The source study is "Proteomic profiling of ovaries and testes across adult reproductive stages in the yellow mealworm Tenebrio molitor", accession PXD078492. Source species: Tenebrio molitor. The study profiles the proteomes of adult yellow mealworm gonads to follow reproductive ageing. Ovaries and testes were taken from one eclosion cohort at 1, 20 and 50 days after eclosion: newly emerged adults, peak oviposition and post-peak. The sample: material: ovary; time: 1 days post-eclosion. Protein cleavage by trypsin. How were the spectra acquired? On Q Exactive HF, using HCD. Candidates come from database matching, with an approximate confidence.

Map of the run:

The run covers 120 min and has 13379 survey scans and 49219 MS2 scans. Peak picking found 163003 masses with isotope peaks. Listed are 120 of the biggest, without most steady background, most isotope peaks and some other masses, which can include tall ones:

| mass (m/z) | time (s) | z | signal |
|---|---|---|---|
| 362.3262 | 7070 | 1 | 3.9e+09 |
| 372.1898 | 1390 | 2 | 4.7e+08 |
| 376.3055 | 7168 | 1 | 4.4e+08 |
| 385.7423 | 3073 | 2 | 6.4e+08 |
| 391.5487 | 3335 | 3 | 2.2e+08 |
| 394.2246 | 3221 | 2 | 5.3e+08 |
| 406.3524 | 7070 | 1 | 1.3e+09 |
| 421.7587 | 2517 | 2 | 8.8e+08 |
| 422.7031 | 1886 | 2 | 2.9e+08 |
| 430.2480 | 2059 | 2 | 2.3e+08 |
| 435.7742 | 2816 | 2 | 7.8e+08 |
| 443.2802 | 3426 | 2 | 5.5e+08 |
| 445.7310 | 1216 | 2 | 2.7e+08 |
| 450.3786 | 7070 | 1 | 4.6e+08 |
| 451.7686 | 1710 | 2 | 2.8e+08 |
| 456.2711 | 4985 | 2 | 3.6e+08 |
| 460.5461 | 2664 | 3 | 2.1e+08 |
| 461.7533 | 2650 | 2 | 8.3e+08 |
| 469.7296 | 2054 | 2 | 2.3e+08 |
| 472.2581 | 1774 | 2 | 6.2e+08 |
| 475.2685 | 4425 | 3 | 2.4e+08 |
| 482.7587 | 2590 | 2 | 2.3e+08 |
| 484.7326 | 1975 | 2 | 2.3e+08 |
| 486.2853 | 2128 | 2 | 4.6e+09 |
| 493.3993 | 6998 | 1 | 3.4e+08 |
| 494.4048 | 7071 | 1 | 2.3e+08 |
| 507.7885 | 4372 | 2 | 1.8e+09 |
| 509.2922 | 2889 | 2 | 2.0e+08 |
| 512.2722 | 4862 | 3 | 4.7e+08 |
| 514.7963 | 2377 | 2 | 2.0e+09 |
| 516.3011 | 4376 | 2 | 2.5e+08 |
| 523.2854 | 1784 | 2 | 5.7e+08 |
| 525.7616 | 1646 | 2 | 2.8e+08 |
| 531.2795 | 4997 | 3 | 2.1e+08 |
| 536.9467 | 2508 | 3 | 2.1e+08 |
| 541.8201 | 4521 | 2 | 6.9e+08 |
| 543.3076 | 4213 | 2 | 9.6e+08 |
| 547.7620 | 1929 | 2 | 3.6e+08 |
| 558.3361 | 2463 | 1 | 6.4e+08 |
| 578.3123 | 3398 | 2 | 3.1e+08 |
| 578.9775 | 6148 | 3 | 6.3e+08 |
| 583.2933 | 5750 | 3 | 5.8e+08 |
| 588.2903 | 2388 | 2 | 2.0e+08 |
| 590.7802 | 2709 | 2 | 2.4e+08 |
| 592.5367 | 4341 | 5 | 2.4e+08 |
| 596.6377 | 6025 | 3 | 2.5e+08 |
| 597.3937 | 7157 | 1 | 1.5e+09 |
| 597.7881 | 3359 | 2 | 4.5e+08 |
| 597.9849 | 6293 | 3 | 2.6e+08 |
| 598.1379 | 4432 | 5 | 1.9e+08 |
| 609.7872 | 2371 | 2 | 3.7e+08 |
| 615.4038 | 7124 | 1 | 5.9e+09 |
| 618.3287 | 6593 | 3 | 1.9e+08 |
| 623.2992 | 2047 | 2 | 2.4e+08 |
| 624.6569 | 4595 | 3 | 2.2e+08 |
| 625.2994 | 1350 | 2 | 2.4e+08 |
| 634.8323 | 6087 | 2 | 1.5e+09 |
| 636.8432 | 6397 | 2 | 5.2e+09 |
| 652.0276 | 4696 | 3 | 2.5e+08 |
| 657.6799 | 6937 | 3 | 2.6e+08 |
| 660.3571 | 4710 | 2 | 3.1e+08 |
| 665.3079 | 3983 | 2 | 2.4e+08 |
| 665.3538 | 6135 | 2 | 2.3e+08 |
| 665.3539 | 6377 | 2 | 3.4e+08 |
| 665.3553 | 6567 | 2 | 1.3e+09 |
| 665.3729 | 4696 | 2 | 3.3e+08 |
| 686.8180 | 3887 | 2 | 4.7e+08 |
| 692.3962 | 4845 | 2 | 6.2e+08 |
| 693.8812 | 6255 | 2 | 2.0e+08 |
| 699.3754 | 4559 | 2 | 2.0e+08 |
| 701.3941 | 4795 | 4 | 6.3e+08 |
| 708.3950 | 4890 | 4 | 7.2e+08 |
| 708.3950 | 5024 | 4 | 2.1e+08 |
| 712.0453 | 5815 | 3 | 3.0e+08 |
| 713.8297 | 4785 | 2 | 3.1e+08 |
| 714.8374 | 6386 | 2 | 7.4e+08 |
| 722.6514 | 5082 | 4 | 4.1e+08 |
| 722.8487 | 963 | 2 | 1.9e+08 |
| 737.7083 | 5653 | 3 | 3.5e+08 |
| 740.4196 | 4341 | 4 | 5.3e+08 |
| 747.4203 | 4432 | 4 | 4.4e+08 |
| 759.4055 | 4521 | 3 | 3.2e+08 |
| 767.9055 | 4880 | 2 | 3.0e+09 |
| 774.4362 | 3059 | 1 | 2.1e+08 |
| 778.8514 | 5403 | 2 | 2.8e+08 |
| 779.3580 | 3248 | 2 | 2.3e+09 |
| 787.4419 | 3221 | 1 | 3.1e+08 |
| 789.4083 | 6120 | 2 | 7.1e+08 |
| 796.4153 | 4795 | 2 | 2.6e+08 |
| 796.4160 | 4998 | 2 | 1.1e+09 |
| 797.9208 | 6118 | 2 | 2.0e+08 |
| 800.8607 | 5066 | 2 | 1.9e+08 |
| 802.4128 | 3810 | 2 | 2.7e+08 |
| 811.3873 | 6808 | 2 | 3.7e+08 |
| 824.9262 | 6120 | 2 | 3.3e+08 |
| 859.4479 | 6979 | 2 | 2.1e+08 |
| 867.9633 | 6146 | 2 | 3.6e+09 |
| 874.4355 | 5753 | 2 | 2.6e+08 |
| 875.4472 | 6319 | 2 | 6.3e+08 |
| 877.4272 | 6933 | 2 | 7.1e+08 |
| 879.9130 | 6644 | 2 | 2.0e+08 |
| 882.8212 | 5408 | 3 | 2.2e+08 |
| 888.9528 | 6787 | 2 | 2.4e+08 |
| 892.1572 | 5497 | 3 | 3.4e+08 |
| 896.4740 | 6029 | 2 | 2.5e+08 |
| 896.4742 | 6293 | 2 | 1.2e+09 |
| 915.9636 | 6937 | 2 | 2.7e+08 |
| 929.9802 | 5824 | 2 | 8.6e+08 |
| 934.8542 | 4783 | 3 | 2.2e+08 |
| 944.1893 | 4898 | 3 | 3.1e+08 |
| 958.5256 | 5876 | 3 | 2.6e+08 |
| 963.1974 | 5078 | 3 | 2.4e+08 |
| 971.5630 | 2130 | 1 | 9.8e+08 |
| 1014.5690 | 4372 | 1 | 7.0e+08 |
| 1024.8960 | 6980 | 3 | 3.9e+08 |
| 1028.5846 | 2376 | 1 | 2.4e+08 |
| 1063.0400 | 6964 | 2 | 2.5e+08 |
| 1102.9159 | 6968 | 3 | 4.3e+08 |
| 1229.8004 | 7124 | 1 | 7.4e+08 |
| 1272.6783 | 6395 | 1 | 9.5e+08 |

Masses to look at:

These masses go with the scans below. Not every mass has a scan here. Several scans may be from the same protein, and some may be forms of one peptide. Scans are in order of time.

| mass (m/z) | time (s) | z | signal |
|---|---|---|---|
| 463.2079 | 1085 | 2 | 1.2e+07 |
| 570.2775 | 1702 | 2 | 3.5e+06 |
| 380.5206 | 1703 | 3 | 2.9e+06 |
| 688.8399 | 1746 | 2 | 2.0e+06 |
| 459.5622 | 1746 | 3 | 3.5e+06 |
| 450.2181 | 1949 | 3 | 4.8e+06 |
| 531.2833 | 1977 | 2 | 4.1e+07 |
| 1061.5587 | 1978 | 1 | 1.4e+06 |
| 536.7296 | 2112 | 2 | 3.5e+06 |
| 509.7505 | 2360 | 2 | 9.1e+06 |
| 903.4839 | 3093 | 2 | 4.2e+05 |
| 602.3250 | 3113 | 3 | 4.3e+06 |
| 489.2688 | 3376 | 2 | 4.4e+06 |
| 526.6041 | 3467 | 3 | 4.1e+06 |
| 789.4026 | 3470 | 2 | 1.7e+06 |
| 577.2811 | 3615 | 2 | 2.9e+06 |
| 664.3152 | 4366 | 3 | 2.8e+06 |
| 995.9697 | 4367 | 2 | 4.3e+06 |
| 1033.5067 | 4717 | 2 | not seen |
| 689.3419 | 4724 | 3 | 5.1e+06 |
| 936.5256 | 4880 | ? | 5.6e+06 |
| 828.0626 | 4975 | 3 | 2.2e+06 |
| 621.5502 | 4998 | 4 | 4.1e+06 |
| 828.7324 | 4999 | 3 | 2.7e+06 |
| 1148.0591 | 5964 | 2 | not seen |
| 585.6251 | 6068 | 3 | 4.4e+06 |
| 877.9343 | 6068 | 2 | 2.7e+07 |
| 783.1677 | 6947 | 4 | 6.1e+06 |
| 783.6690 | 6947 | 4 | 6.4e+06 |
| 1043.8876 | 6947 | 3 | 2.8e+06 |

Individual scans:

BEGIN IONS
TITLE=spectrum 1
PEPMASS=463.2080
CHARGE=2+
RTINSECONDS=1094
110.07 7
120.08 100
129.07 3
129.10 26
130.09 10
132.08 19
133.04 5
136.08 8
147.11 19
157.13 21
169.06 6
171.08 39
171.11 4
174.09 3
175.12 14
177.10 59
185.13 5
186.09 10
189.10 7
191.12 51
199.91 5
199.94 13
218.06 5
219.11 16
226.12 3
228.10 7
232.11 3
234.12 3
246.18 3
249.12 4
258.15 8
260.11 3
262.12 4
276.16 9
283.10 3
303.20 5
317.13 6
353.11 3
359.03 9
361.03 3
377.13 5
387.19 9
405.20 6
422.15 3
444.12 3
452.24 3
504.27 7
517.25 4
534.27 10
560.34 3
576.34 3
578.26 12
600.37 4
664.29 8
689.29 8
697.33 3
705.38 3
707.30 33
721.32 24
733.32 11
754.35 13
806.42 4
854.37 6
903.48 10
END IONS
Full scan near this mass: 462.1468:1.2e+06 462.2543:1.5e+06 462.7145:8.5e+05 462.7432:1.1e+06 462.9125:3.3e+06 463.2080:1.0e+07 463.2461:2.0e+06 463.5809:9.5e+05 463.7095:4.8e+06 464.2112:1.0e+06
Fragment assignments: 147.11 y1 +K, 246.18 y2 +V, 303.20 y3 +G, 578.26 y5 +DC[+57.0215], 707.30 y6 +E, 854.37 y7 +F, 219.11 b2 +AF, 129.10 y1-H2O, 130.09 y1-NH3, 689.29 y6-H2O, 191.12 a2, 317.13 C[+57.0215]GV internal, 120.08 imm(F), 133.04 imm(C(cam))
First choice: AFEDC[+57.0215]GVK - 99%
From: Sterol carrier protein 2 (GEV33_005978, A0A8J6HNJ2)

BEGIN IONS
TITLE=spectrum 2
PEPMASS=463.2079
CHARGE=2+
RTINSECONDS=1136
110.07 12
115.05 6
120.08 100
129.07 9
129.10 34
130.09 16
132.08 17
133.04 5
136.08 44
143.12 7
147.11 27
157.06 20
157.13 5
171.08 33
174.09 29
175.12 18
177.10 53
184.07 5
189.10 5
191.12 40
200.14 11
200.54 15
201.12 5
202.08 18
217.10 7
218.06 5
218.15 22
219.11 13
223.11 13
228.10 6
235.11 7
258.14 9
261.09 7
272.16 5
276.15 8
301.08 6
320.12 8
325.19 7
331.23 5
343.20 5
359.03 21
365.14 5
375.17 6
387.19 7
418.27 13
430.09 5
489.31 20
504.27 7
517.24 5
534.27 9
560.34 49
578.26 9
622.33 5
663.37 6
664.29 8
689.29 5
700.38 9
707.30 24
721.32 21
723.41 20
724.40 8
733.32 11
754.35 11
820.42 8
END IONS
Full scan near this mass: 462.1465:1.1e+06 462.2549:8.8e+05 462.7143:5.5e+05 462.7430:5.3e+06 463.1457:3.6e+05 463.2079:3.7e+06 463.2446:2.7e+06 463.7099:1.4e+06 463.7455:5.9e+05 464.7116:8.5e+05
Same precursor as scan 1. Recurring here: that scan's b2, y1, y5 and y6.
Fragment assignments: 147.11 y1 +K, 578.26 y5, 707.30 y6 +E, 219.11 b2 +AF, 129.10 y1-H2O, 130.09 y1-NH3, 689.29 y6-H2O, 191.12 a2, 120.08 imm(F), 133.04 imm(C(cam))
First choice: AFEDC[+57.0215]GVK - 90%
From: Sterol carrier protein 2 (GEV33_005978, A0A8J6HNJ2)
Probable co-eluting peptide: NSYAASIAK [z=2] - 202.08 b2, 218.15 y2, 331.23 y3, 365.14 b3, 418.27 y4, 489.31 y5, 560.34 y6

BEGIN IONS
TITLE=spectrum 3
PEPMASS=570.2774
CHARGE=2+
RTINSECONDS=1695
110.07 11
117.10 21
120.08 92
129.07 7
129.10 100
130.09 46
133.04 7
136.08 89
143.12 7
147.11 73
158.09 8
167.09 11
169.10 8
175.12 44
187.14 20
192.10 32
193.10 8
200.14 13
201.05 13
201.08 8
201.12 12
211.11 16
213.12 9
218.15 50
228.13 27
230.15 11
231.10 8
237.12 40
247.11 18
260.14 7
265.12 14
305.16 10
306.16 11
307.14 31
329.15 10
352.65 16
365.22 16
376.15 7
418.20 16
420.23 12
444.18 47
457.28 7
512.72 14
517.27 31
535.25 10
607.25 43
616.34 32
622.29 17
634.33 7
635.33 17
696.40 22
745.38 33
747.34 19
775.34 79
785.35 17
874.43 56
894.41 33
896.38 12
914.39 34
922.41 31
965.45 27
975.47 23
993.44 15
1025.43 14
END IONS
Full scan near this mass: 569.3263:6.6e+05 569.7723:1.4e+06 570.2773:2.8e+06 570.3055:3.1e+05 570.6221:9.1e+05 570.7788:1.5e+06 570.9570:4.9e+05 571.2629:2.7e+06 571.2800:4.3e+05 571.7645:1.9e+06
Fragment assignments: 147.11 y1 +K, 218.15 y2 +A, 365.22 y3 +F, 329.15 b3 +RGD, 444.18 b4 +D, 607.25 b5 +Y, 352.65 b6 2+ +P, 775.34 b7 +A, 922.41 b8 +F, 993.44 b9 +A, 129.10 y1-H2O, 130.09 y1-NH3, 200.14 y2-H2O, 201.12 y2-NH3, 747.34 a7, 894.41 a8, 965.45 a9, 169.10 PA internal, 376.15 DYP internal, 120.08 imm(F), 136.08 imm(Y)
First choice: RGDDYPAFAK - 99%
From: Sterol carrier protein 2 (GEV33_005978, A0A8J6HNJ2)
Probable co-eluting peptide: VQEYSDIC[+57.0215]K [z=2] - 228.13 b2, 307.14 y2, 420.23 y3, 535.25 y4, 622.29 y5, 785.35 y6, 914.39 y7

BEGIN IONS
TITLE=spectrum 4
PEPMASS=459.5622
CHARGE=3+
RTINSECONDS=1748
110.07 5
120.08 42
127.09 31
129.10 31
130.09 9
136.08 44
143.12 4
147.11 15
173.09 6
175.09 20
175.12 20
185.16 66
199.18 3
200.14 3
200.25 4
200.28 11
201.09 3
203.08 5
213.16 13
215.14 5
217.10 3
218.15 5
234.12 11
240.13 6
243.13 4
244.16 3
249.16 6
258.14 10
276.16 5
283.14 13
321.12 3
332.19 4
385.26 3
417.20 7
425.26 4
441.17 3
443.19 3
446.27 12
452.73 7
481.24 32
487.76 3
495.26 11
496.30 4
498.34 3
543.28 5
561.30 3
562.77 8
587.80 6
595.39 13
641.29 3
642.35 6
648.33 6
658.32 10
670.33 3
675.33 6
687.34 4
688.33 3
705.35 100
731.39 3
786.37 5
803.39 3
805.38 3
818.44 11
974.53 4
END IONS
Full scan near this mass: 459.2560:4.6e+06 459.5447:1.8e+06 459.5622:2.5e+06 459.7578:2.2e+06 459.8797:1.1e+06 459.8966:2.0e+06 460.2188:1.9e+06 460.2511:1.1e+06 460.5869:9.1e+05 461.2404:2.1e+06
Fragment assignments: 147.11 y1 +K, 276.16 y2 +E, 731.39 y6, 487.76 y8 2+ +DK, 587.80 y10 2+ +AE, 203.08 b2 +AM, 129.10 y1-H2O, 130.09 y1-NH3, 258.14 y2-H2O, 543.28 y9-H2O 2+, 175.09 a2
First choice: AMAEDKDNLIEK - 90%
From: Sterol carrier protein 2 (GEV33_005978, A0A8J6HNJ2)

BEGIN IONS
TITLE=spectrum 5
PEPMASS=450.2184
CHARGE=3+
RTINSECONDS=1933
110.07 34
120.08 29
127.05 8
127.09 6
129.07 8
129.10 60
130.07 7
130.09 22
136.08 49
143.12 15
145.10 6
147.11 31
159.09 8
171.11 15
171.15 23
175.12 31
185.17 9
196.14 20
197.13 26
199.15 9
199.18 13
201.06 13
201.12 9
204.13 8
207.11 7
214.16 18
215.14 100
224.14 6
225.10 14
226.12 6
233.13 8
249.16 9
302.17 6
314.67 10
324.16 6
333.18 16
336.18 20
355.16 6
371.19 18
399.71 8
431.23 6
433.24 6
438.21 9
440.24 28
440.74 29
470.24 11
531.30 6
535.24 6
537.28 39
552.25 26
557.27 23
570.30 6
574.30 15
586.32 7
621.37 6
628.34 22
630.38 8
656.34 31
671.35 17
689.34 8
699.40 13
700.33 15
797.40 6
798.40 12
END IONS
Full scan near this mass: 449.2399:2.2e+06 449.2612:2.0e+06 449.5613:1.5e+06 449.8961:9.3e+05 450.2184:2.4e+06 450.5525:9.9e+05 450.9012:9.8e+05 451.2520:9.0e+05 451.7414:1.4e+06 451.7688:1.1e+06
Fragment assignments: 175.12 y1 +R, 537.28 y4 +SQF, 797.40 y6 +PY, 225.10 b2 +HS, 324.16 b3 +V, 438.21 b4 +N, 552.25 b5 +N, 110.07 imm(H), 120.08 imm(F), 136.08 imm(Y)
First choice: HSVNNPYSQFR - 98%
From: Sterol carrier protein 2 (GEV33_005978, A0A8J6HNJ2)

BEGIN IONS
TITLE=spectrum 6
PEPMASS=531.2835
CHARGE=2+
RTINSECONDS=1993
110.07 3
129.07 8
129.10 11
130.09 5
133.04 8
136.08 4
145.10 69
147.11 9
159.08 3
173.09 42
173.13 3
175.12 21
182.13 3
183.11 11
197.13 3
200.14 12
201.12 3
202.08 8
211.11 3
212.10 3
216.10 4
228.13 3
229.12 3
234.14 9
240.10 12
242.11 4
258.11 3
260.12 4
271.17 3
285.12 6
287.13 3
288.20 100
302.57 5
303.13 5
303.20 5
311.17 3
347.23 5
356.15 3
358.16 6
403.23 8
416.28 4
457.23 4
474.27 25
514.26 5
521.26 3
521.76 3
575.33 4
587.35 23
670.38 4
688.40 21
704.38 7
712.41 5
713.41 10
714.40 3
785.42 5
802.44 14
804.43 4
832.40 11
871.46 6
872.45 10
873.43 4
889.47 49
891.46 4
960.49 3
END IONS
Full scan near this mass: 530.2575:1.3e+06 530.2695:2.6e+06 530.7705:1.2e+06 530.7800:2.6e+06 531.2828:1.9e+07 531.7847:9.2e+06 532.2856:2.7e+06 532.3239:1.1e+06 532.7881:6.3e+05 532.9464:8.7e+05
Fragment assignments: 175.12 y1 +R, 288.20 y2 +I, 403.23 y3 +D, 474.27 y4 +A, 587.35 y5 +I, 688.40 y6 +T, 802.44 y7 +N, 889.47 y8 +S, 173.09 b2 +TA, 260.12 b3 +S, 271.17 y2-NH3, 871.46 y8-H2O, 872.45 y8-NH3, 242.11 b3-H2O, 356.15 b4-H2O, 145.10 a2, 159.08 AS internal, 201.12 DI-CO internal, 202.08 SN internal, 216.10 NT internal, 229.12 DI internal, 285.12 SNT-H2O internal, 303.13 SNT internal
First choice: TASNTIADIR - 99%
From: Sterol carrier protein 2 (GEV33_005978, A0A8J6HNJ2)

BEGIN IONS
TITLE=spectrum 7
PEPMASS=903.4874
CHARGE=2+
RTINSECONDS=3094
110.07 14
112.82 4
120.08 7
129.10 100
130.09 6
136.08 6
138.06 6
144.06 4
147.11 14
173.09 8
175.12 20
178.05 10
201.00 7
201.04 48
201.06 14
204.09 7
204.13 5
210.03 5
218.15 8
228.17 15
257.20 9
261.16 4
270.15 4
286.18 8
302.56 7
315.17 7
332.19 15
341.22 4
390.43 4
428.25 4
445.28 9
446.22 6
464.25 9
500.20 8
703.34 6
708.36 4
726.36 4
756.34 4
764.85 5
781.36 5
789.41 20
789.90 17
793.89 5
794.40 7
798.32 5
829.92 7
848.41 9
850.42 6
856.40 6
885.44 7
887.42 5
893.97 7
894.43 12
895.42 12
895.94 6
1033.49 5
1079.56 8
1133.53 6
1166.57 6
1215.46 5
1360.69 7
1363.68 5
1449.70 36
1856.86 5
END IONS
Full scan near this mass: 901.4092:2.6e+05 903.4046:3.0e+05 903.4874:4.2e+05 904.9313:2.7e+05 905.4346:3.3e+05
Fragment assignments: 147.11 y1 +K, 218.15 y2 +A, 332.19 y3 +N, 445.28 y4 +I, 1079.56 y9, 1449.70 y13, 789.41 y14 2+ +K, 228.17 b2 +VK, 1360.69 b12, 794.40 b14 2+ +IN, 829.92 b15 2+ +A, 129.10 y1-H2O, 130.09 y1-NH3, 315.17 y3-NH3, 428.25 y4-NH3, 893.97 precursor-H2O 2+, 500.20 PSGEE internal, 136.08 imm(Y)
First choice: VKKPSGEEGYWVINAK picked at isotope +1 - 90%
From: Sterol carrier protein 2 (GEV33_005978, A0A8J6HNJ2)

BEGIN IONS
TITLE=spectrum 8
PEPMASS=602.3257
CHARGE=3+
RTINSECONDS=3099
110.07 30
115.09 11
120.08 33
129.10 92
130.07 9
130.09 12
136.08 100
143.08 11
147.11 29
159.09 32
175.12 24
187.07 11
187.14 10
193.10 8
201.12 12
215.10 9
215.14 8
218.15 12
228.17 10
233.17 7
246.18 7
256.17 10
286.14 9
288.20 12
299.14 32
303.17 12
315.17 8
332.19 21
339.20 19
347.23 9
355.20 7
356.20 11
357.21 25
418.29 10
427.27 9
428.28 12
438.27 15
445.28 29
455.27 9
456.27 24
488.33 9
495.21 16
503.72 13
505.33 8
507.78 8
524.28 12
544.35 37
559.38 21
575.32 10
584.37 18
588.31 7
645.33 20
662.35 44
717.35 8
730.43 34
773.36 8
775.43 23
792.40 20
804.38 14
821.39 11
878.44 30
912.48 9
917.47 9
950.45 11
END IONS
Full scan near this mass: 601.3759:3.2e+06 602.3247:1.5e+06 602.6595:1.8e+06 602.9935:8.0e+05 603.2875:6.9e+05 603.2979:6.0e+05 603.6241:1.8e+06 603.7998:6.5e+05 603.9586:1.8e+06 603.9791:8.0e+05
Fragment assignments: 147.11 y1 +K, 218.15 y2 +A, 332.19 y3 +N, 445.28 y4 +I, 544.35 y5 +V, 730.43 y6 +W, 228.17 b2 +VK, 912.48 b9, 129.10 y1-H2O, 130.09 y1-NH3, 201.12 y2-NH3, 315.17 y3-NH3, 357.21 y6-NH3 2+, 355.20 b7-NH3 2+, 136.08 imm(Y), 159.09 imm(W)
First choice: VKKPSGEEGYWVINAK - 99%
From: Sterol carrier protein 2 (GEV33_005978, A0A8J6HNJ2)

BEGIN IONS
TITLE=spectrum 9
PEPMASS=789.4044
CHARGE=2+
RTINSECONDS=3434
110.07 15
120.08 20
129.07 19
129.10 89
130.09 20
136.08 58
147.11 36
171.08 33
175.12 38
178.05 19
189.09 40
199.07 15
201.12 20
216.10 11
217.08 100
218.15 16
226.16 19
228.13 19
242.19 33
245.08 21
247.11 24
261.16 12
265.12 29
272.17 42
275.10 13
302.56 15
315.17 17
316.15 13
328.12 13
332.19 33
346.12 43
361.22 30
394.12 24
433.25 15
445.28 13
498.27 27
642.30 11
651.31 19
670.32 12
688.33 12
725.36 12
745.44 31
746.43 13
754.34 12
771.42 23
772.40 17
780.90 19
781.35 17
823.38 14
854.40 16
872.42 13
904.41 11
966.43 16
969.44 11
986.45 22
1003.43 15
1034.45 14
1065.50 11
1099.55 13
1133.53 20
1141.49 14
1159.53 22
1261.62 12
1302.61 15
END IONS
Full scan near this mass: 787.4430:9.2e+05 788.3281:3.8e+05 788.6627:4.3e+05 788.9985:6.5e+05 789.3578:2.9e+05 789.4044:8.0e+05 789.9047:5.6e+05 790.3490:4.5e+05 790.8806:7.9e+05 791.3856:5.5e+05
Compared with scan 8, the neutral mass is about 227.16 Da lighter. The peaks in common include scan 8's y1, y2, y3 and y4.
Fragment assignments: 147.11 y1 +K, 218.15 y2 +A, 332.19 y3 +N, 445.28 y4 +I, 725.36 y13 2+, 226.16 b2 +KP, 1034.45 b9, 1133.53 b10 +V, 129.10 y1-H2O, 130.09 y1-NH3, 201.12 y2-NH3, 315.17 y3-NH3, 780.90 precursor-NH3 2+, 136.08 imm(Y)
First choice: KPSGEEGYWVINAK - 99%
From: Sterol carrier protein 2 (GEV33_005978, A0A8J6HNJ2)

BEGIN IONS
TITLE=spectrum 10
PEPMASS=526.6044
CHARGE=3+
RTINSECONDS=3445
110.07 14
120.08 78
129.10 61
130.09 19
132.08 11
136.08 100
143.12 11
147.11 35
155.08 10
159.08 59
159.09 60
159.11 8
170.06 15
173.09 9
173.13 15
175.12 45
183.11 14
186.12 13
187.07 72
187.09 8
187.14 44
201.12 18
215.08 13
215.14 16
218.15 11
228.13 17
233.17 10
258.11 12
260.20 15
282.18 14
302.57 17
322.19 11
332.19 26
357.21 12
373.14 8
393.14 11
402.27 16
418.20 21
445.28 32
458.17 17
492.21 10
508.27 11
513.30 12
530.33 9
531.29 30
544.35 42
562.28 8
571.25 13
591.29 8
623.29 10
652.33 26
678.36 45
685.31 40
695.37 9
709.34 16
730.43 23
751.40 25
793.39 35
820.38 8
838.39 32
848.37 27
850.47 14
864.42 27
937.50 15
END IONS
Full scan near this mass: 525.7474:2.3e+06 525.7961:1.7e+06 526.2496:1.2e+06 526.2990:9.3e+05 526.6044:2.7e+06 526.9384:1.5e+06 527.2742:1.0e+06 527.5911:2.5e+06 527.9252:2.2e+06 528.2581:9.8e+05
The same neutral mass as scan 9, in a different charge state and at about the same time. The peaks in common include that scan's y1, y2, y3 and y4.
Fragment assignments: 147.11 y1 +K, 218.15 y2 +A, 332.19 y3 +N, 445.28 y4 +I, 544.35 y5 +V, 730.43 y6 +W, 685.31 b7, 848.37 b8 +Y, 129.10 y1-H2O, 130.09 y1-NH3, 201.12 y2-NH3, 357.21 y6-NH3 2+, 820.38 a8, 373.14 GEEG internal, 136.08 imm(Y), 159.09 imm(W)
First choice: KPSGEEGYWVINAK - 99%
From: Sterol carrier protein 2 (GEV33_005978, A0A8J6HNJ2)

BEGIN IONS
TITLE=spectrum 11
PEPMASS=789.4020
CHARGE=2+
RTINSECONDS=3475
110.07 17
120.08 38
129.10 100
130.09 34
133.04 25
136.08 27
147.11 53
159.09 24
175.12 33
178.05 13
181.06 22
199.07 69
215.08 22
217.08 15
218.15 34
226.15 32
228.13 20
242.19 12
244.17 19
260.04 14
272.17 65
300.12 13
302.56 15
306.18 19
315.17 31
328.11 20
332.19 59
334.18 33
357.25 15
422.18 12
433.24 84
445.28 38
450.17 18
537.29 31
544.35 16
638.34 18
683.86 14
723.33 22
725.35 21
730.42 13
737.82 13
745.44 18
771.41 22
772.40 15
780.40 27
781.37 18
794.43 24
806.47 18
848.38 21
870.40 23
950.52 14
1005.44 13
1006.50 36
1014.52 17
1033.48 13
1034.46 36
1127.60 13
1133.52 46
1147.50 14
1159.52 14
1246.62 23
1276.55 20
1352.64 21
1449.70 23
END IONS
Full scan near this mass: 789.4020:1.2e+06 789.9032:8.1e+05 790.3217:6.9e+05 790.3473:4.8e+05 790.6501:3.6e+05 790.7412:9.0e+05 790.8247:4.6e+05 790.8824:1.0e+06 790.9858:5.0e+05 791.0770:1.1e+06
The same neutral mass as scan 10, in a different charge state and at about the same time. Shared peaks include scan 10's b8, y1, y2, y3, y4, y5 and y6.
Fragment assignments: 147.11 y1 +K, 218.15 y2 +A, 332.19 y3 +N, 445.28 y4 +I, 544.35 y5 +V, 730.42 y6 +W, 950.52 y8 +GY, 1352.64 y12, 1449.70 y13 +P, 725.35 y13 2+, 226.15 b2 +KP, 848.38 b8, 1034.46 b9 +W, 1133.52 b10 +V, 1246.62 b11 +I, 129.10 y1-H2O, 130.09 y1-NH3, 315.17 y3-NH3, 780.40 precursor-H2O 2+, 136.08 imm(Y), 159.09 imm(W)
First choice: KPSGEEGYWVINAK - 99%
From: Sterol carrier protein 2 (GEV33_005978, A0A8J6HNJ2)

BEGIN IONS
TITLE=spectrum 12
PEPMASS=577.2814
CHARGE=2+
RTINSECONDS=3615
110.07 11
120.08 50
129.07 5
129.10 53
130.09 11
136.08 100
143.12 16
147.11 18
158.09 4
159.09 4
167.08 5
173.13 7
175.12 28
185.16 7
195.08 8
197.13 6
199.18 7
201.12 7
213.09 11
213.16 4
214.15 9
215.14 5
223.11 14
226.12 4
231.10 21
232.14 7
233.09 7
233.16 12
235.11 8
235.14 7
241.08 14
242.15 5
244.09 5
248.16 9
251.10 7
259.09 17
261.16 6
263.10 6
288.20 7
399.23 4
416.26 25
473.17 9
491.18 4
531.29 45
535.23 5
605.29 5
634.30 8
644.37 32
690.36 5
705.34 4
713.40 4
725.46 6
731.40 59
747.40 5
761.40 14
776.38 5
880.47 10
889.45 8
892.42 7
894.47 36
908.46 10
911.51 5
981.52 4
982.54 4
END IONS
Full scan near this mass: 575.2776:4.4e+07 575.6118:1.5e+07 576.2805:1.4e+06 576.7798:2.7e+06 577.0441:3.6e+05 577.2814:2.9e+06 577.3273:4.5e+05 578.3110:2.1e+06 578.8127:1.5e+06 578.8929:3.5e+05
Fragment assignments: 175.12 y1 +R, 288.20 y2 +I, 416.26 y3 +Q, 531.29 y4 +D, 644.37 y5 +L, 731.40 y6 +S, 894.47 y7 +Y, 259.09 b2 +EE, 158.09 y1-NH3, 399.23 y3-NH3, 713.40 y6-H2O, 241.08 b2-H2O, 491.18 b4-H2O, 231.10 a2, 173.13 SL-CO internal, 201.12 SL internal, 214.15 QI-CO internal, 223.11 YS-CO internal, 233.09 YS-H2O internal, 242.15 QI internal, 244.09 DQ internal, 251.10 YS internal, 136.08 imm(Y)
First choice: EEYSLDQIR picked at isotope +1 - 99%
From: Sterol carrier protein 2 (GEV33_005978, A0A8J6HNJ2)

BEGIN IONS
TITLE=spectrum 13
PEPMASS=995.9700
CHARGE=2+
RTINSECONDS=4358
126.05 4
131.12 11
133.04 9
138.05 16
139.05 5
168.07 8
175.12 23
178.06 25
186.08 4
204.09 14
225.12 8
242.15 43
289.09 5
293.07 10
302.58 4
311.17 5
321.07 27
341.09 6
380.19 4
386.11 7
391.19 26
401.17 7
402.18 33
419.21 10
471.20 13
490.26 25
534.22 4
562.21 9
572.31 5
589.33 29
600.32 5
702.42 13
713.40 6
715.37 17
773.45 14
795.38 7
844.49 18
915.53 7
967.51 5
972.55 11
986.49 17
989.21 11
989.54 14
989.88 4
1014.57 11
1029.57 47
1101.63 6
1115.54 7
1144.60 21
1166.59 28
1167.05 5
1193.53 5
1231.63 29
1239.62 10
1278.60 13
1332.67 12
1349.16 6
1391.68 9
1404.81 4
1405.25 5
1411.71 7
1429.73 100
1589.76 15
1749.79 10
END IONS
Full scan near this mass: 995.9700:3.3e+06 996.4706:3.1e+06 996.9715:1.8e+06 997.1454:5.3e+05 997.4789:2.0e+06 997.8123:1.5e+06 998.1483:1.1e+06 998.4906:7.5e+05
Fragment assignments: 175.12 y1 +R, 391.19 y3 +SE, 490.26 y4 +V, 589.33 y5 +V, 702.42 y6 +I, 773.45 y7 +A, 844.49 y8 +A, 915.53 y9 +A, 972.55 y10 +G, 1029.57 y11 +G, 1144.60 y12 +D, 1231.63 y13 +S, 1332.67 y14 +T, 1429.73 y15 +P, 715.37 y15 2+, 1589.76 y16 +C[+57.0215], 795.38 y16 2+, 1749.79 y17 +C[+57.0215], 242.15 b2 +LQ, 402.18 b3 +C[+57.0215], 562.21 b4 +C[+57.0215], 1411.71 y15-H2O, 225.12 b2-NH3, 534.22 a4, 293.07 C[+57.0215]C[+57.0215]-CO internal, 321.07 C[+57.0215]C[+57.0215] internal, 401.17 PTSD internal, 133.04 imm(C(cam))
First choice: LQC[+57.0215]C[+57.0215]PTSDGGAAAIVVSER - 99%
From: Sterol carrier protein 2 (GEV33_005978, A0A8J6HNJ2)

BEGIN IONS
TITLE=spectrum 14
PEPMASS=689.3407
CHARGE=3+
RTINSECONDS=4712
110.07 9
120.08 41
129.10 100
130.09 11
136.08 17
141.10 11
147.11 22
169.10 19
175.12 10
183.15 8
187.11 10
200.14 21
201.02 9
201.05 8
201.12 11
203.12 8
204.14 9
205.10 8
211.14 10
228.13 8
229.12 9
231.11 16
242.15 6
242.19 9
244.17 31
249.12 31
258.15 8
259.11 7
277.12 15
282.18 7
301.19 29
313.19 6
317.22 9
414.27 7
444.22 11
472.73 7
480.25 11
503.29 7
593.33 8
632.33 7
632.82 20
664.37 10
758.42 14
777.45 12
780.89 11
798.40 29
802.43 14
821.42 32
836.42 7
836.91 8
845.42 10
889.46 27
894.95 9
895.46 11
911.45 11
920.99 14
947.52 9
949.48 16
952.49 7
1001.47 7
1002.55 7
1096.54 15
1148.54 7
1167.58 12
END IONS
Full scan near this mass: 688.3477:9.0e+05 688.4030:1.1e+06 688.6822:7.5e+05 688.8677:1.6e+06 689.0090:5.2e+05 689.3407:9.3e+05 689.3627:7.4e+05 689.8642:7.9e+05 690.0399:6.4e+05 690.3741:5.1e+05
Fragment assignments: 147.11 y1 +K, 480.25 y4 +GFE, 593.33 y5 +L, 664.37 y6 +A, 777.45 y7 +L, 780.89 y14 2+, 845.42 y15 2+ +E, 894.95 y16 2+ +V, 277.12 b2 +EF, 129.10 y1-H2O, 130.09 y1-NH3, 258.15 y2-H2O, 836.42 y15-H2O 2+, 836.91 y15-NH3 2+, 259.11 b2-H2O, 249.12 a2, 242.15 ALG internal, 110.07 imm(H), 120.08 imm(F), 895.46 y16 2+ iso1
First choice: EFVESGKHDC[+57.0215]VLALGFEK picked at isotope +1 - 90%
From: Sterol carrier protein 2 (GEV33_005978, A0A8J6HNJ2)

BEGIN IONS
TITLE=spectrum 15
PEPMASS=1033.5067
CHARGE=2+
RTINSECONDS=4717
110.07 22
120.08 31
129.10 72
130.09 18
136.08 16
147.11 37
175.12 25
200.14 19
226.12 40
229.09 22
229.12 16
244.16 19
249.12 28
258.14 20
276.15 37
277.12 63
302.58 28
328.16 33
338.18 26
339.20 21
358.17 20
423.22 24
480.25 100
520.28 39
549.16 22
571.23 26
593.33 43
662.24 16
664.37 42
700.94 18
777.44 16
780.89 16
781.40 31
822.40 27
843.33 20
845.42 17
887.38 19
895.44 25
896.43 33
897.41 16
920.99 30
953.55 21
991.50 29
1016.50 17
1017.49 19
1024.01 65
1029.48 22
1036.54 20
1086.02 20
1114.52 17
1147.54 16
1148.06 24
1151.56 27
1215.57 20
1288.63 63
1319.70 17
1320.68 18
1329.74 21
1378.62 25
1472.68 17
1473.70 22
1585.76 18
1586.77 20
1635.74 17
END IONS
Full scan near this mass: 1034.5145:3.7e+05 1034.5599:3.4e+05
Fragment assignments: 147.11 y1 +K, 276.15 y2 +E, 423.22 y3 +F, 480.25 y4 +G, 593.33 y5 +L, 664.37 y6 +A, 777.44 y7 +L, 1036.54 y9 +C[+57.0215]V, 1151.56 y10 +D, 1288.63 y11 +H, 780.89 y14 2+ +SGK, 845.42 y15 2+ +E, 277.12 b2 +EF, 1029.48 b9, 1472.68 b13, 1585.76 b14 +L, 895.44 b16 2+ +GF, 129.10 y1-H2O, 130.09 y1-NH3, 258.14 y2-H2O, 358.17 b3-H2O, 896.43 b8-H2O, 897.41 b8-NH3, 249.12 a2, 1024.01 precursor-H2O 2+, 229.12 VE internal, 110.07 imm(H), 120.08 imm(F), 781.40 y14 2+ iso1, 1473.70 b13 iso1, 1586.77 b14 iso1
First choice: EFVESGKHDC[+57.0215]VLALGFEK picked at isotope +1 - 99%
From: Sterol carrier protein 2 (GEV33_005978, A0A8J6HNJ2)

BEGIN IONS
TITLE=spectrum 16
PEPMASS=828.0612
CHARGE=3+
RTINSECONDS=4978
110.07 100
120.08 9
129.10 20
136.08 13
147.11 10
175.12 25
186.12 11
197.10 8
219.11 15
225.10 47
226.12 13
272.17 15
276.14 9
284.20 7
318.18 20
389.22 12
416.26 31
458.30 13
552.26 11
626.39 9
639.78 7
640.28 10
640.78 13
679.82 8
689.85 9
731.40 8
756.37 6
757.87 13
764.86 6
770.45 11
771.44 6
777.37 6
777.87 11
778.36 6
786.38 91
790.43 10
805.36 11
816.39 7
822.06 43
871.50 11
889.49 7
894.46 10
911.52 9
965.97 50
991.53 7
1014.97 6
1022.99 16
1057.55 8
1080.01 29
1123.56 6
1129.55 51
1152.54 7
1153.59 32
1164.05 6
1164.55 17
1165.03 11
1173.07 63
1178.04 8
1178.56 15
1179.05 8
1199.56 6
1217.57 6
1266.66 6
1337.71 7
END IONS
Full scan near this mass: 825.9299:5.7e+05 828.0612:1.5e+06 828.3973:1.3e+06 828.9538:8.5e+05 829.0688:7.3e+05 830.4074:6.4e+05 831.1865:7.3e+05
Relative to scan 5, the neutral mass is about 1133.53 Da heavier. Shared peaks include scan 5's b2, b5 and y1.
Fragment assignments: 175.12 y1 +R, 416.26 y3 +QI, 731.40 y6 +SLD, 894.46 y7 +Y, 1152.54 y9 +EE, 965.97 y15 2+, 1022.99 y16 2+ +N, 1080.01 y17 2+ +N, 1129.55 y18 2+ +V, 1173.07 y19 2+ +S, 225.10 b2 +HS, 552.26 b5 +VNN, 1164.05 y19-H2O 2+, 1164.55 y19-NH3 2+, 197.10 a2, 822.06 precursor-H2O 3+, 110.07 imm(H), 120.08 imm(F), 136.08 imm(Y)
First choice: HSVNNPYSQFREEYSLDQIR - 99%
From: Sterol carrier protein 2 (GEV33_005978, A0A8J6HNJ2)

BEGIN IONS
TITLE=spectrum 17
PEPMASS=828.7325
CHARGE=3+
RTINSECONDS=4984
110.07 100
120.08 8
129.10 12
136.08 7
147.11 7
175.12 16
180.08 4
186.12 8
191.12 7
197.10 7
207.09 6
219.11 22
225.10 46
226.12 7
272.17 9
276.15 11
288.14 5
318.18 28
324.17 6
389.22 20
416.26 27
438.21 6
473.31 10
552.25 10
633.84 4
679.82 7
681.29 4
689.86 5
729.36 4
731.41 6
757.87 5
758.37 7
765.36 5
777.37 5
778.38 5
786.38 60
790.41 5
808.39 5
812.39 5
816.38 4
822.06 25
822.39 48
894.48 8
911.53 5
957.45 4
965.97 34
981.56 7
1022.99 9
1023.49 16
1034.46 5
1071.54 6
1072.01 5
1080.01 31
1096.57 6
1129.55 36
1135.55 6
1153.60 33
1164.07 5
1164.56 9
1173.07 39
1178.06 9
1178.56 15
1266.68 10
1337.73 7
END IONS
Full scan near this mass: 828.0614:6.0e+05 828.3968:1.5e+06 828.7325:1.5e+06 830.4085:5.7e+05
Fragment assignments: 175.12 y1 +R, 416.26 y3 +QI, 731.41 y6 +SLD, 894.48 y7 +Y, 1023.49 y8 +E, 965.97 y15 2+, 1022.99 y16 2+ +N, 1080.01 y17 2+ +N, 1129.55 y18 2+ +V, 1173.07 y19 2+ +S, 225.10 b2 +HS, 324.17 b3 +V, 438.21 b4 +N, 552.25 b5 +N, 957.45 y15-NH3 2+, 1164.07 y19-H2O 2+, 1164.56 y19-NH3 2+, 207.09 b2-H2O, 197.10 a2, 822.06 precursor-H2O 3+, 822.39 precursor-NH3 3+, 110.07 imm(H), 120.08 imm(F), 136.08 imm(Y)
First choice: HSVNNPYSQFREEYSLDQIR picked at isotope +2 - 99%
From: Sterol carrier protein 2 (GEV33_005978, A0A8J6HNJ2)

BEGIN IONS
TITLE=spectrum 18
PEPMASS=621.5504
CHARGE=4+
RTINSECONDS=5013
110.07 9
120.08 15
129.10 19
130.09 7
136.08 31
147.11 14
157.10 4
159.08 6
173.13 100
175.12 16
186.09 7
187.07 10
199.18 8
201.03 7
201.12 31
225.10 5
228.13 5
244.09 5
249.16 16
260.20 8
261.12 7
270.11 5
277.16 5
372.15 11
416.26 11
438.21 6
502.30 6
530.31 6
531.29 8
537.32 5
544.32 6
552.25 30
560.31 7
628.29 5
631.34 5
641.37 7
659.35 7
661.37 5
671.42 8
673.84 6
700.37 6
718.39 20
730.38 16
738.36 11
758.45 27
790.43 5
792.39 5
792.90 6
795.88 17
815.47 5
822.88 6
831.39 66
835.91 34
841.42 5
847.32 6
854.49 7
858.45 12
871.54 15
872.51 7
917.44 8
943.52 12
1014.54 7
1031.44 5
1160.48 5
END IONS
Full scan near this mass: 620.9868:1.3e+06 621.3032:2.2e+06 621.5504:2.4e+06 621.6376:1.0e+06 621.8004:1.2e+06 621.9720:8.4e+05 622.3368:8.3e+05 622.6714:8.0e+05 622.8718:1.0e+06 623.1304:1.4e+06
Fragment assignments: 175.12 y1 +R, 416.26 y3 +QI, 531.29 y4 +D, 792.39 y12 2+, 835.91 y13 2+ +S, 917.44 y14 2+ +Y, 225.10 b2 +HS, 438.21 b4 +VN, 552.25 b5 +N, 110.07 imm(H), 120.08 imm(F), 136.08 imm(Y), 792.90 y12 2+ iso1
First choice: HSVNNPYSQFREEYSLDQIR picked at isotope +1 - 90%
From: Sterol carrier protein 2 (GEV33_005978, A0A8J6HNJ2)

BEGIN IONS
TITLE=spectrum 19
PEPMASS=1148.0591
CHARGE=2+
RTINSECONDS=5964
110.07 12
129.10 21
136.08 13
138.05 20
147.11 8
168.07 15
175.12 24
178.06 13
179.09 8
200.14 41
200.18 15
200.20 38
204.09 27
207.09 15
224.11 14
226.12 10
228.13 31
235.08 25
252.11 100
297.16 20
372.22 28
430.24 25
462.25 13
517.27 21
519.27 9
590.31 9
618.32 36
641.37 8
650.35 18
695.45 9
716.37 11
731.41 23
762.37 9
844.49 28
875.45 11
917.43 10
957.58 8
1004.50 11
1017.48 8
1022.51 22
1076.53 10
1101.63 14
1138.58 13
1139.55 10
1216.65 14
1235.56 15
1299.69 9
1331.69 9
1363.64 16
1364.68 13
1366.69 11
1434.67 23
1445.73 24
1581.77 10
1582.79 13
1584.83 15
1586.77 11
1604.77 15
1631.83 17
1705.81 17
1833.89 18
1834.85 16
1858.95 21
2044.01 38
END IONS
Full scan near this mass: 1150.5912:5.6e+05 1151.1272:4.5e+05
Fragment assignments: 175.12 y1 +R, 762.37 y5, 875.45 y6 +L, 1004.50 y7 +E, 1235.56 y9 +C[+57.0215]A, 1363.64 y10 +Q, 1434.67 y11 +A, 1604.77 y13 +GL, 1705.81 y14 +T, 1833.89 y16 +GA, 917.43 y16 2+, 2044.01 y18 +PL, 1022.51 y18 2+, 252.11 b2 +[+57.0215]-GH, 462.25 b4 +PL, 519.27 b5 +G, 590.31 b6 +A, 1586.77 y13-H2O, 224.11 a2, 1139.55 precursor-NH3 2+, 110.07 imm(H)
First choice: [+57.0215]-GHPLGATGLAQC[+57.0215]AELC[+57.0215]WQLR - 65%; alternatively GH[+57.0215]PLGATGLAQC[+57.0215]AELC[+57.0215]WQLR - 10%
Too few site-determining ions to place the modification firmly.
From: Sterol carrier protein 2 (GEV33_005978, A0A8J6HNJ2), if the peptide is right

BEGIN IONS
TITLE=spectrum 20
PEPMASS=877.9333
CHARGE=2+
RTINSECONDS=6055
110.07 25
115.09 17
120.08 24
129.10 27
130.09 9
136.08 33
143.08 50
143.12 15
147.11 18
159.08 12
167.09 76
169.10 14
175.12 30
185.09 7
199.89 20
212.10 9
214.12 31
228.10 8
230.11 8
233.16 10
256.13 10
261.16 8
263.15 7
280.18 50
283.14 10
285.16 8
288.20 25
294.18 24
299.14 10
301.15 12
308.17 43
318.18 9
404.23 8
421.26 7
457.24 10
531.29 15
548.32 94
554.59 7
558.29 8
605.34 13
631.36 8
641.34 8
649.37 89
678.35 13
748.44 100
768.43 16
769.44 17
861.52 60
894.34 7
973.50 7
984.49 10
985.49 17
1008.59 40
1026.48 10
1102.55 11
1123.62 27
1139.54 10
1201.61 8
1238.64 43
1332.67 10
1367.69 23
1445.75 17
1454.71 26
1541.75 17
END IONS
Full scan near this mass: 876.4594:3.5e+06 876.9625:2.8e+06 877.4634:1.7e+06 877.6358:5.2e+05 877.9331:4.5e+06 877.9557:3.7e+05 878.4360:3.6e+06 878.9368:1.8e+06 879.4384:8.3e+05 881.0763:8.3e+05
Fragment assignments: 175.12 y1 +R, 288.20 y2 +L, 548.32 y4 +PY, 649.37 y5 +T, 748.44 y6 +V, 861.52 y7 +I, 1008.59 y8 +F, 1123.62 y9 +D, 1238.64 y10 +D, 1367.69 y11 +E, 1454.71 y12 +S, 1541.75 y13 +S, 143.08 b2 +AA, 214.12 b3 +A, 301.15 b4 +S, 894.34 b9, 531.29 y4-NH3, 631.36 y5-H2O, 283.14 b4-H2O, 115.09 a2, 159.08 AS internal, 212.10 AAS-H2O internal, 230.11 AAS internal, 233.16 FI-CO internal, 261.16 FI internal, 120.08 imm(F), 136.08 imm(Y)
First choice: AAASSEDDFIVTPYLR - 99%
From: Sterol carrier protein 2 (GEV33_005978, A0A8J6HNJ2)

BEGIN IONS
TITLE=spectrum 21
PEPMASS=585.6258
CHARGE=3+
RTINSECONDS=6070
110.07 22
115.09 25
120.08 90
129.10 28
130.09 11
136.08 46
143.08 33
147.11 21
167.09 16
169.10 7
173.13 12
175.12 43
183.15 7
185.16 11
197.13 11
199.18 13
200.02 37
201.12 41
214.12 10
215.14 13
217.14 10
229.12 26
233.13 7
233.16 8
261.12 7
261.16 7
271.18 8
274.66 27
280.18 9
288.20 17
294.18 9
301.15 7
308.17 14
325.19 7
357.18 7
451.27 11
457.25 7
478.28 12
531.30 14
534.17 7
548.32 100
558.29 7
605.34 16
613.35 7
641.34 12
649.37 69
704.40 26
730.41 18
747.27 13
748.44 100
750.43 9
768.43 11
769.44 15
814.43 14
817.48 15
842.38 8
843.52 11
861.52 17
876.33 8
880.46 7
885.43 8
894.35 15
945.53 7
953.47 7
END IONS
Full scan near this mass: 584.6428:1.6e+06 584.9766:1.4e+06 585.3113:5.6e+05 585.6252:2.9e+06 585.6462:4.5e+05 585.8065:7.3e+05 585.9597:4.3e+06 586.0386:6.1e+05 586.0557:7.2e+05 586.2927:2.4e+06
The same neutral mass as scan 20, in a different charge state and at about the same time. Recurring here: that scan's b4, b9, y1, y2, y4, y5, y6 and y7.
Fragment assignments: 175.12 y1 +R, 288.20 y2 +L, 451.27 y3 +Y, 548.32 y4 +P, 274.66 y4 2+, 649.37 y5 +T, 325.19 y5 2+, 748.44 y6 +V, 861.52 y7 +I, 143.08 b2 +AA, 214.12 b3 +A, 301.15 b4 +S, 747.27 b8, 894.35 b9 +F, 271.18 y2-NH3, 531.30 y4-NH3, 876.33 b9-H2O, 115.09 a2, 173.13 VT-CO internal, 201.12 VT internal, 233.13 PY-CO internal, 233.16 FI-CO internal, 261.12 PY internal, 261.16 FI internal, 120.08 imm(F), 136.08 imm(Y)
First choice: AAASSEDDFIVTPYLR - 99%
From: Sterol carrier protein 2 (GEV33_005978, A0A8J6HNJ2)

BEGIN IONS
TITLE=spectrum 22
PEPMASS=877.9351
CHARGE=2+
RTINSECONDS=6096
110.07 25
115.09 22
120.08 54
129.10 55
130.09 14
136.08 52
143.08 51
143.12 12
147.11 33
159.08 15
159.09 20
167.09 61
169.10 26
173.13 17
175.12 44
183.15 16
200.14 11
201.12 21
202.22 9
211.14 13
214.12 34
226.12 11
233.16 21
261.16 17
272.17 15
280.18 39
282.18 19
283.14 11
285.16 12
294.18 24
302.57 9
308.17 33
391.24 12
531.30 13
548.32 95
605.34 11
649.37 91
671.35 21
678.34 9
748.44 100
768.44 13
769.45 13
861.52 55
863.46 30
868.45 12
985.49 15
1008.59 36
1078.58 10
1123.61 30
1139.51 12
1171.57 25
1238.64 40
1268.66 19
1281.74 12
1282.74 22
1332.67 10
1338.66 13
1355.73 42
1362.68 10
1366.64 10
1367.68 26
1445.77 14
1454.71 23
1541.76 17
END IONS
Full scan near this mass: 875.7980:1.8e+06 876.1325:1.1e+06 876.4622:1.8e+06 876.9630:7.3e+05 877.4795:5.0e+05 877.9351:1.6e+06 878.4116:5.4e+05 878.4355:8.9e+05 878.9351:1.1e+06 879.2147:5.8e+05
The same neutral mass as scan 21, in a different charge state and at about the same time. The peaks in common include scan 21's b2, b3, y1, y4, y5, y6 and y7.
Fragment assignments: 175.12 y1 +R, 548.32 y4 +PYL, 649.37 y5 +T, 748.44 y6 +V, 861.52 y7 +I, 1008.59 y8 +F, 1123.61 y9 +D, 1238.64 y10 +D, 1367.68 y11 +E, 1454.71 y12 +S, 1541.76 y13 +S, 143.08 b2 +AA, 214.12 b3 +A, 531.30 y4-NH3, 283.14 b4-H2O, 115.09 a2, 159.08 AS internal, 173.13 VT-CO internal, 201.12 VT internal, 233.16 FI-CO internal, 261.16 FI internal, 120.08 imm(F), 136.08 imm(Y)
First choice: AAASSEDDFIVTPYLR - 99%
From: Sterol carrier protein 2 (GEV33_005978, A0A8J6HNJ2)

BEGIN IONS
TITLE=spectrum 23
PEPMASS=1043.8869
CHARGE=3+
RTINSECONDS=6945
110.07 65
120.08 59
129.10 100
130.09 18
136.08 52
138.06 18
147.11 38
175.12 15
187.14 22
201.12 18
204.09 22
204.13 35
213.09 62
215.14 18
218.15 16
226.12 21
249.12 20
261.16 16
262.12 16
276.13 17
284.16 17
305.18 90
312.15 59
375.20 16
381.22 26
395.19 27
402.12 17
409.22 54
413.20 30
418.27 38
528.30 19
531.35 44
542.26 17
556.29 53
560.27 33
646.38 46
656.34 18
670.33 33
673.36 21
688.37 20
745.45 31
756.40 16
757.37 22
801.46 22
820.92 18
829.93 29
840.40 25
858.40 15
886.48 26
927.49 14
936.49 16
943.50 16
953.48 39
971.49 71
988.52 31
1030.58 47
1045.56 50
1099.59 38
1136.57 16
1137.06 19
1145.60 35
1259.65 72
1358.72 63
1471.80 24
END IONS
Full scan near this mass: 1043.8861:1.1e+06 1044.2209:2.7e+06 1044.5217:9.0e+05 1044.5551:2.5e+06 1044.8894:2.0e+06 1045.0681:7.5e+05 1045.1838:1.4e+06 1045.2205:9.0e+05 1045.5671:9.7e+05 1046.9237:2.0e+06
Fragment assignments: 147.11 y1 +K, 204.13 y2 +G, 305.18 y3 +T, 418.27 y4 +I, 531.35 y5 +L, 646.38 y6 +D, 745.45 y7 +V, 1030.58 y10 +GDI, 1145.60 y11 +D, 1259.65 y12 +N, 1358.72 y13 +V, 1471.80 y14 +I, 409.22 b4, 556.29 b5 +F, 670.33 b6 +N, 757.37 b7 +S, 858.40 b8 +T, 971.49 b9 +L, 1099.59 b10 +K, 656.34 b12 2+ +PD, 756.40 b14 2+ +VT, 829.93 b15 2+ +F, 886.48 b16 2+ +I, 1136.57 b21 2+, 129.10 y1-H2O, 130.09 y1-NH3, 201.12 y4-NH3 2+, 840.40 b8-H2O, 953.48 b9-H2O, 820.92 b15-H2O 2+, 927.49 b17-NH3 2+, 381.22 a4, 943.50 a9, 187.14 TI-CO internal, 213.09 PD internal, 215.14 TI internal, 249.12 TF internal, 261.16 FI internal, 262.12 FN internal, 312.15 PDV internal, 402.12 NDGD internal, 413.20 PDVT internal, 560.27 PDVTF internal, 673.36 PDVTFI internal, 110.07 imm(H), 120.08 imm(F)
First choice: GTIHFNSTLKPDVTFIVNDGDIVDLITGK - 99%
From: Sterol carrier protein 2 (GEV33_005978, A0A8J6HNJ2)

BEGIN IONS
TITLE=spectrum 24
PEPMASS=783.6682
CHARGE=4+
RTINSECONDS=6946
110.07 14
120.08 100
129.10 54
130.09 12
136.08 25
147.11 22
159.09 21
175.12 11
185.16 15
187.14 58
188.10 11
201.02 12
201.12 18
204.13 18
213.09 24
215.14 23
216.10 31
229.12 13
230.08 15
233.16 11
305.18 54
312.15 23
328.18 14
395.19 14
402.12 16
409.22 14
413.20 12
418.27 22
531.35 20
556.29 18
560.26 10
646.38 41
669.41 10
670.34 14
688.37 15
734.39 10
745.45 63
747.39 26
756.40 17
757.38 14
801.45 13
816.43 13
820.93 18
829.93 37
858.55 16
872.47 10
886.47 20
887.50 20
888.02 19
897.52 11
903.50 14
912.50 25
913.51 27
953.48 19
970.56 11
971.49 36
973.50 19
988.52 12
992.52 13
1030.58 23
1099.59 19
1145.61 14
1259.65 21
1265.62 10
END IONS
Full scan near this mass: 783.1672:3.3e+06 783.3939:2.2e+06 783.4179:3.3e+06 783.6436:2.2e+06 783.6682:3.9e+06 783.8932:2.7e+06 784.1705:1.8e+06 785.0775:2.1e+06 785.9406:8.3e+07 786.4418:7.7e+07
Fragment assignments: 147.11 y1 +K, 204.13 y2 +G, 305.18 y3 +T, 418.27 y4 +I, 531.35 y5 +L, 646.38 y6 +D, 745.45 y7 +V, 1030.58 y10 +GDI, 1145.61 y11 +D, 1259.65 y12 +N, 409.22 b4, 556.29 b5 +F, 971.49 b9, 1099.59 b10 +K, 756.40 b14 2+, 829.93 b15 2+ +F, 886.47 b16 2+ +I, 129.10 y1-H2O, 130.09 y1-NH3, 201.12 y4-NH3 2+, 953.48 b9-H2O, 747.39 b14-H2O 2+, 820.93 b15-H2O 2+, 187.14 TI-CO internal, 213.09 PD internal, 215.14 TI internal, 229.12 DI internal, 230.08 ND internal, 312.15 PDV internal, 328.18 DIV internal, 402.12 NDGD internal, 413.20 PDVT internal, 110.07 imm(H), 120.08 imm(F)
First choice: GTIHFNSTLKPDVTFIVNDGDIVDLITGK picked at isotope +2 - 99%
From: Sterol carrier protein 2 (GEV33_005978, A0A8J6HNJ2)

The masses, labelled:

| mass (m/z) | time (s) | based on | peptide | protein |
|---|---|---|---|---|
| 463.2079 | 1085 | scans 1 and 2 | AFEDC[+57.0215]GVK | Sterol carrier protein 2 (A0A8J6HNJ2) |
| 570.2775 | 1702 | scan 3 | RGDDYPAFAK | Sterol carrier protein 2 (A0A8J6HNJ2) |
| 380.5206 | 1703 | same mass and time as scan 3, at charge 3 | RGDDYPAFAK | Sterol carrier protein 2 (A0A8J6HNJ2) |
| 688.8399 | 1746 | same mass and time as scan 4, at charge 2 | AMAEDKDNLIEK | Sterol carrier protein 2 (A0A8J6HNJ2) |
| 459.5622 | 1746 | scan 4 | AMAEDKDNLIEK | Sterol carrier protein 2 (A0A8J6HNJ2) |
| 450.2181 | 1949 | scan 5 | HSVNNPYSQFR | Sterol carrier protein 2 (A0A8J6HNJ2) |
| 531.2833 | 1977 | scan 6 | TASNTIADIR | Sterol carrier protein 2 (A0A8J6HNJ2) |
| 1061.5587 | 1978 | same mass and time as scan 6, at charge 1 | TASNTIADIR | Sterol carrier protein 2 (A0A8J6HNJ2) |
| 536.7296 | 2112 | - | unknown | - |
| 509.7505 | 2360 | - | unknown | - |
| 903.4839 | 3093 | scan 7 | VKKPSGEEGYWVINAK picked at isotope +1 | Sterol carrier protein 2 (A0A8J6HNJ2) |
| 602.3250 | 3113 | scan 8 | VKKPSGEEGYWVINAK | Sterol carrier protein 2 (A0A8J6HNJ2) |
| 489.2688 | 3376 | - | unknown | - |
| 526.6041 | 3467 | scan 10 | KPSGEEGYWVINAK | Sterol carrier protein 2 (A0A8J6HNJ2) |
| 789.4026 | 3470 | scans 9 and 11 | KPSGEEGYWVINAK | Sterol carrier protein 2 (A0A8J6HNJ2) |
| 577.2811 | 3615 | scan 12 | EEYSLDQIR picked at isotope +1 | Sterol carrier protein 2 (A0A8J6HNJ2) |
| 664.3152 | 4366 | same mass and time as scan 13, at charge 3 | LQC[+57.0215]C[+57.0215]PTSDGGAAAIVVSER | Sterol carrier protein 2 (A0A8J6HNJ2) |
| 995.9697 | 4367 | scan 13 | LQC[+57.0215]C[+57.0215]PTSDGGAAAIVVSER | Sterol carrier protein 2 (A0A8J6HNJ2) |
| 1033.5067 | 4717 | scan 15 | EFVESGKHDC[+57.0215]VLALGFEK picked at isotope +1 | Sterol carrier protein 2 (A0A8J6HNJ2) |
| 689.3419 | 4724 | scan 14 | EFVESGKHDC[+57.0215]VLALGFEK picked at isotope +1 | Sterol carrier protein 2 (A0A8J6HNJ2) |
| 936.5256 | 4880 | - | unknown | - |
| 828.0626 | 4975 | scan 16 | HSVNNPYSQFREEYSLDQIR | Sterol carrier protein 2 (A0A8J6HNJ2) |
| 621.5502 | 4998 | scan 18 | HSVNNPYSQFREEYSLDQIR picked at isotope +1 | Sterol carrier protein 2 (A0A8J6HNJ2) |
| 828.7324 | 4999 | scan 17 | HSVNNPYSQFREEYSLDQIR picked at isotope +2 | Sterol carrier protein 2 (A0A8J6HNJ2) |
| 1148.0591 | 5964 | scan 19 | [+57.0215]-GHPLGATGLAQC[+57.0215]AELC[+57.0215]WQLR (uncertain) | Sterol carrier protein 2 (A0A8J6HNJ2), if the peptide is right |
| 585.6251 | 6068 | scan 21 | AAASSEDDFIVTPYLR | Sterol carrier protein 2 (A0A8J6HNJ2) |
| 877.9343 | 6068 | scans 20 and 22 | AAASSEDDFIVTPYLR | Sterol carrier protein 2 (A0A8J6HNJ2) |
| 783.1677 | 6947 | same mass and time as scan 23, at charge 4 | GTIHFNSTLKPDVTFIVNDGDIVDLITGK | Sterol carrier protein 2 (A0A8J6HNJ2) |
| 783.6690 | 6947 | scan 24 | GTIHFNSTLKPDVTFIVNDGDIVDLITGK picked at isotope +2 | Sterol carrier protein 2 (A0A8J6HNJ2) |
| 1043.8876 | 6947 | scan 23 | GTIHFNSTLKPDVTFIVNDGDIVDLITGK | Sterol carrier protein 2 (A0A8J6HNJ2) |

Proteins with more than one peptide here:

- Scans 1, 2, 3, 4, 5, 6, 7, 8, 9, 10, 11, 12, 13, 14, 15, 16, 17, 18, 20, 21, 22, 23 and 24: 13 peptides of Sterol carrier protein 2 (GEV33_005978, A0A8J6HNJ2). These scans cover residues 1279-1288, 1294-1301, 1353-1370, 1438-1457, 1469-1487, 1668-1683, 1688-1699, 1708-1723, 1727-1755 and 1785-1794 of its 1952 residues. Scan 19 may belong here too.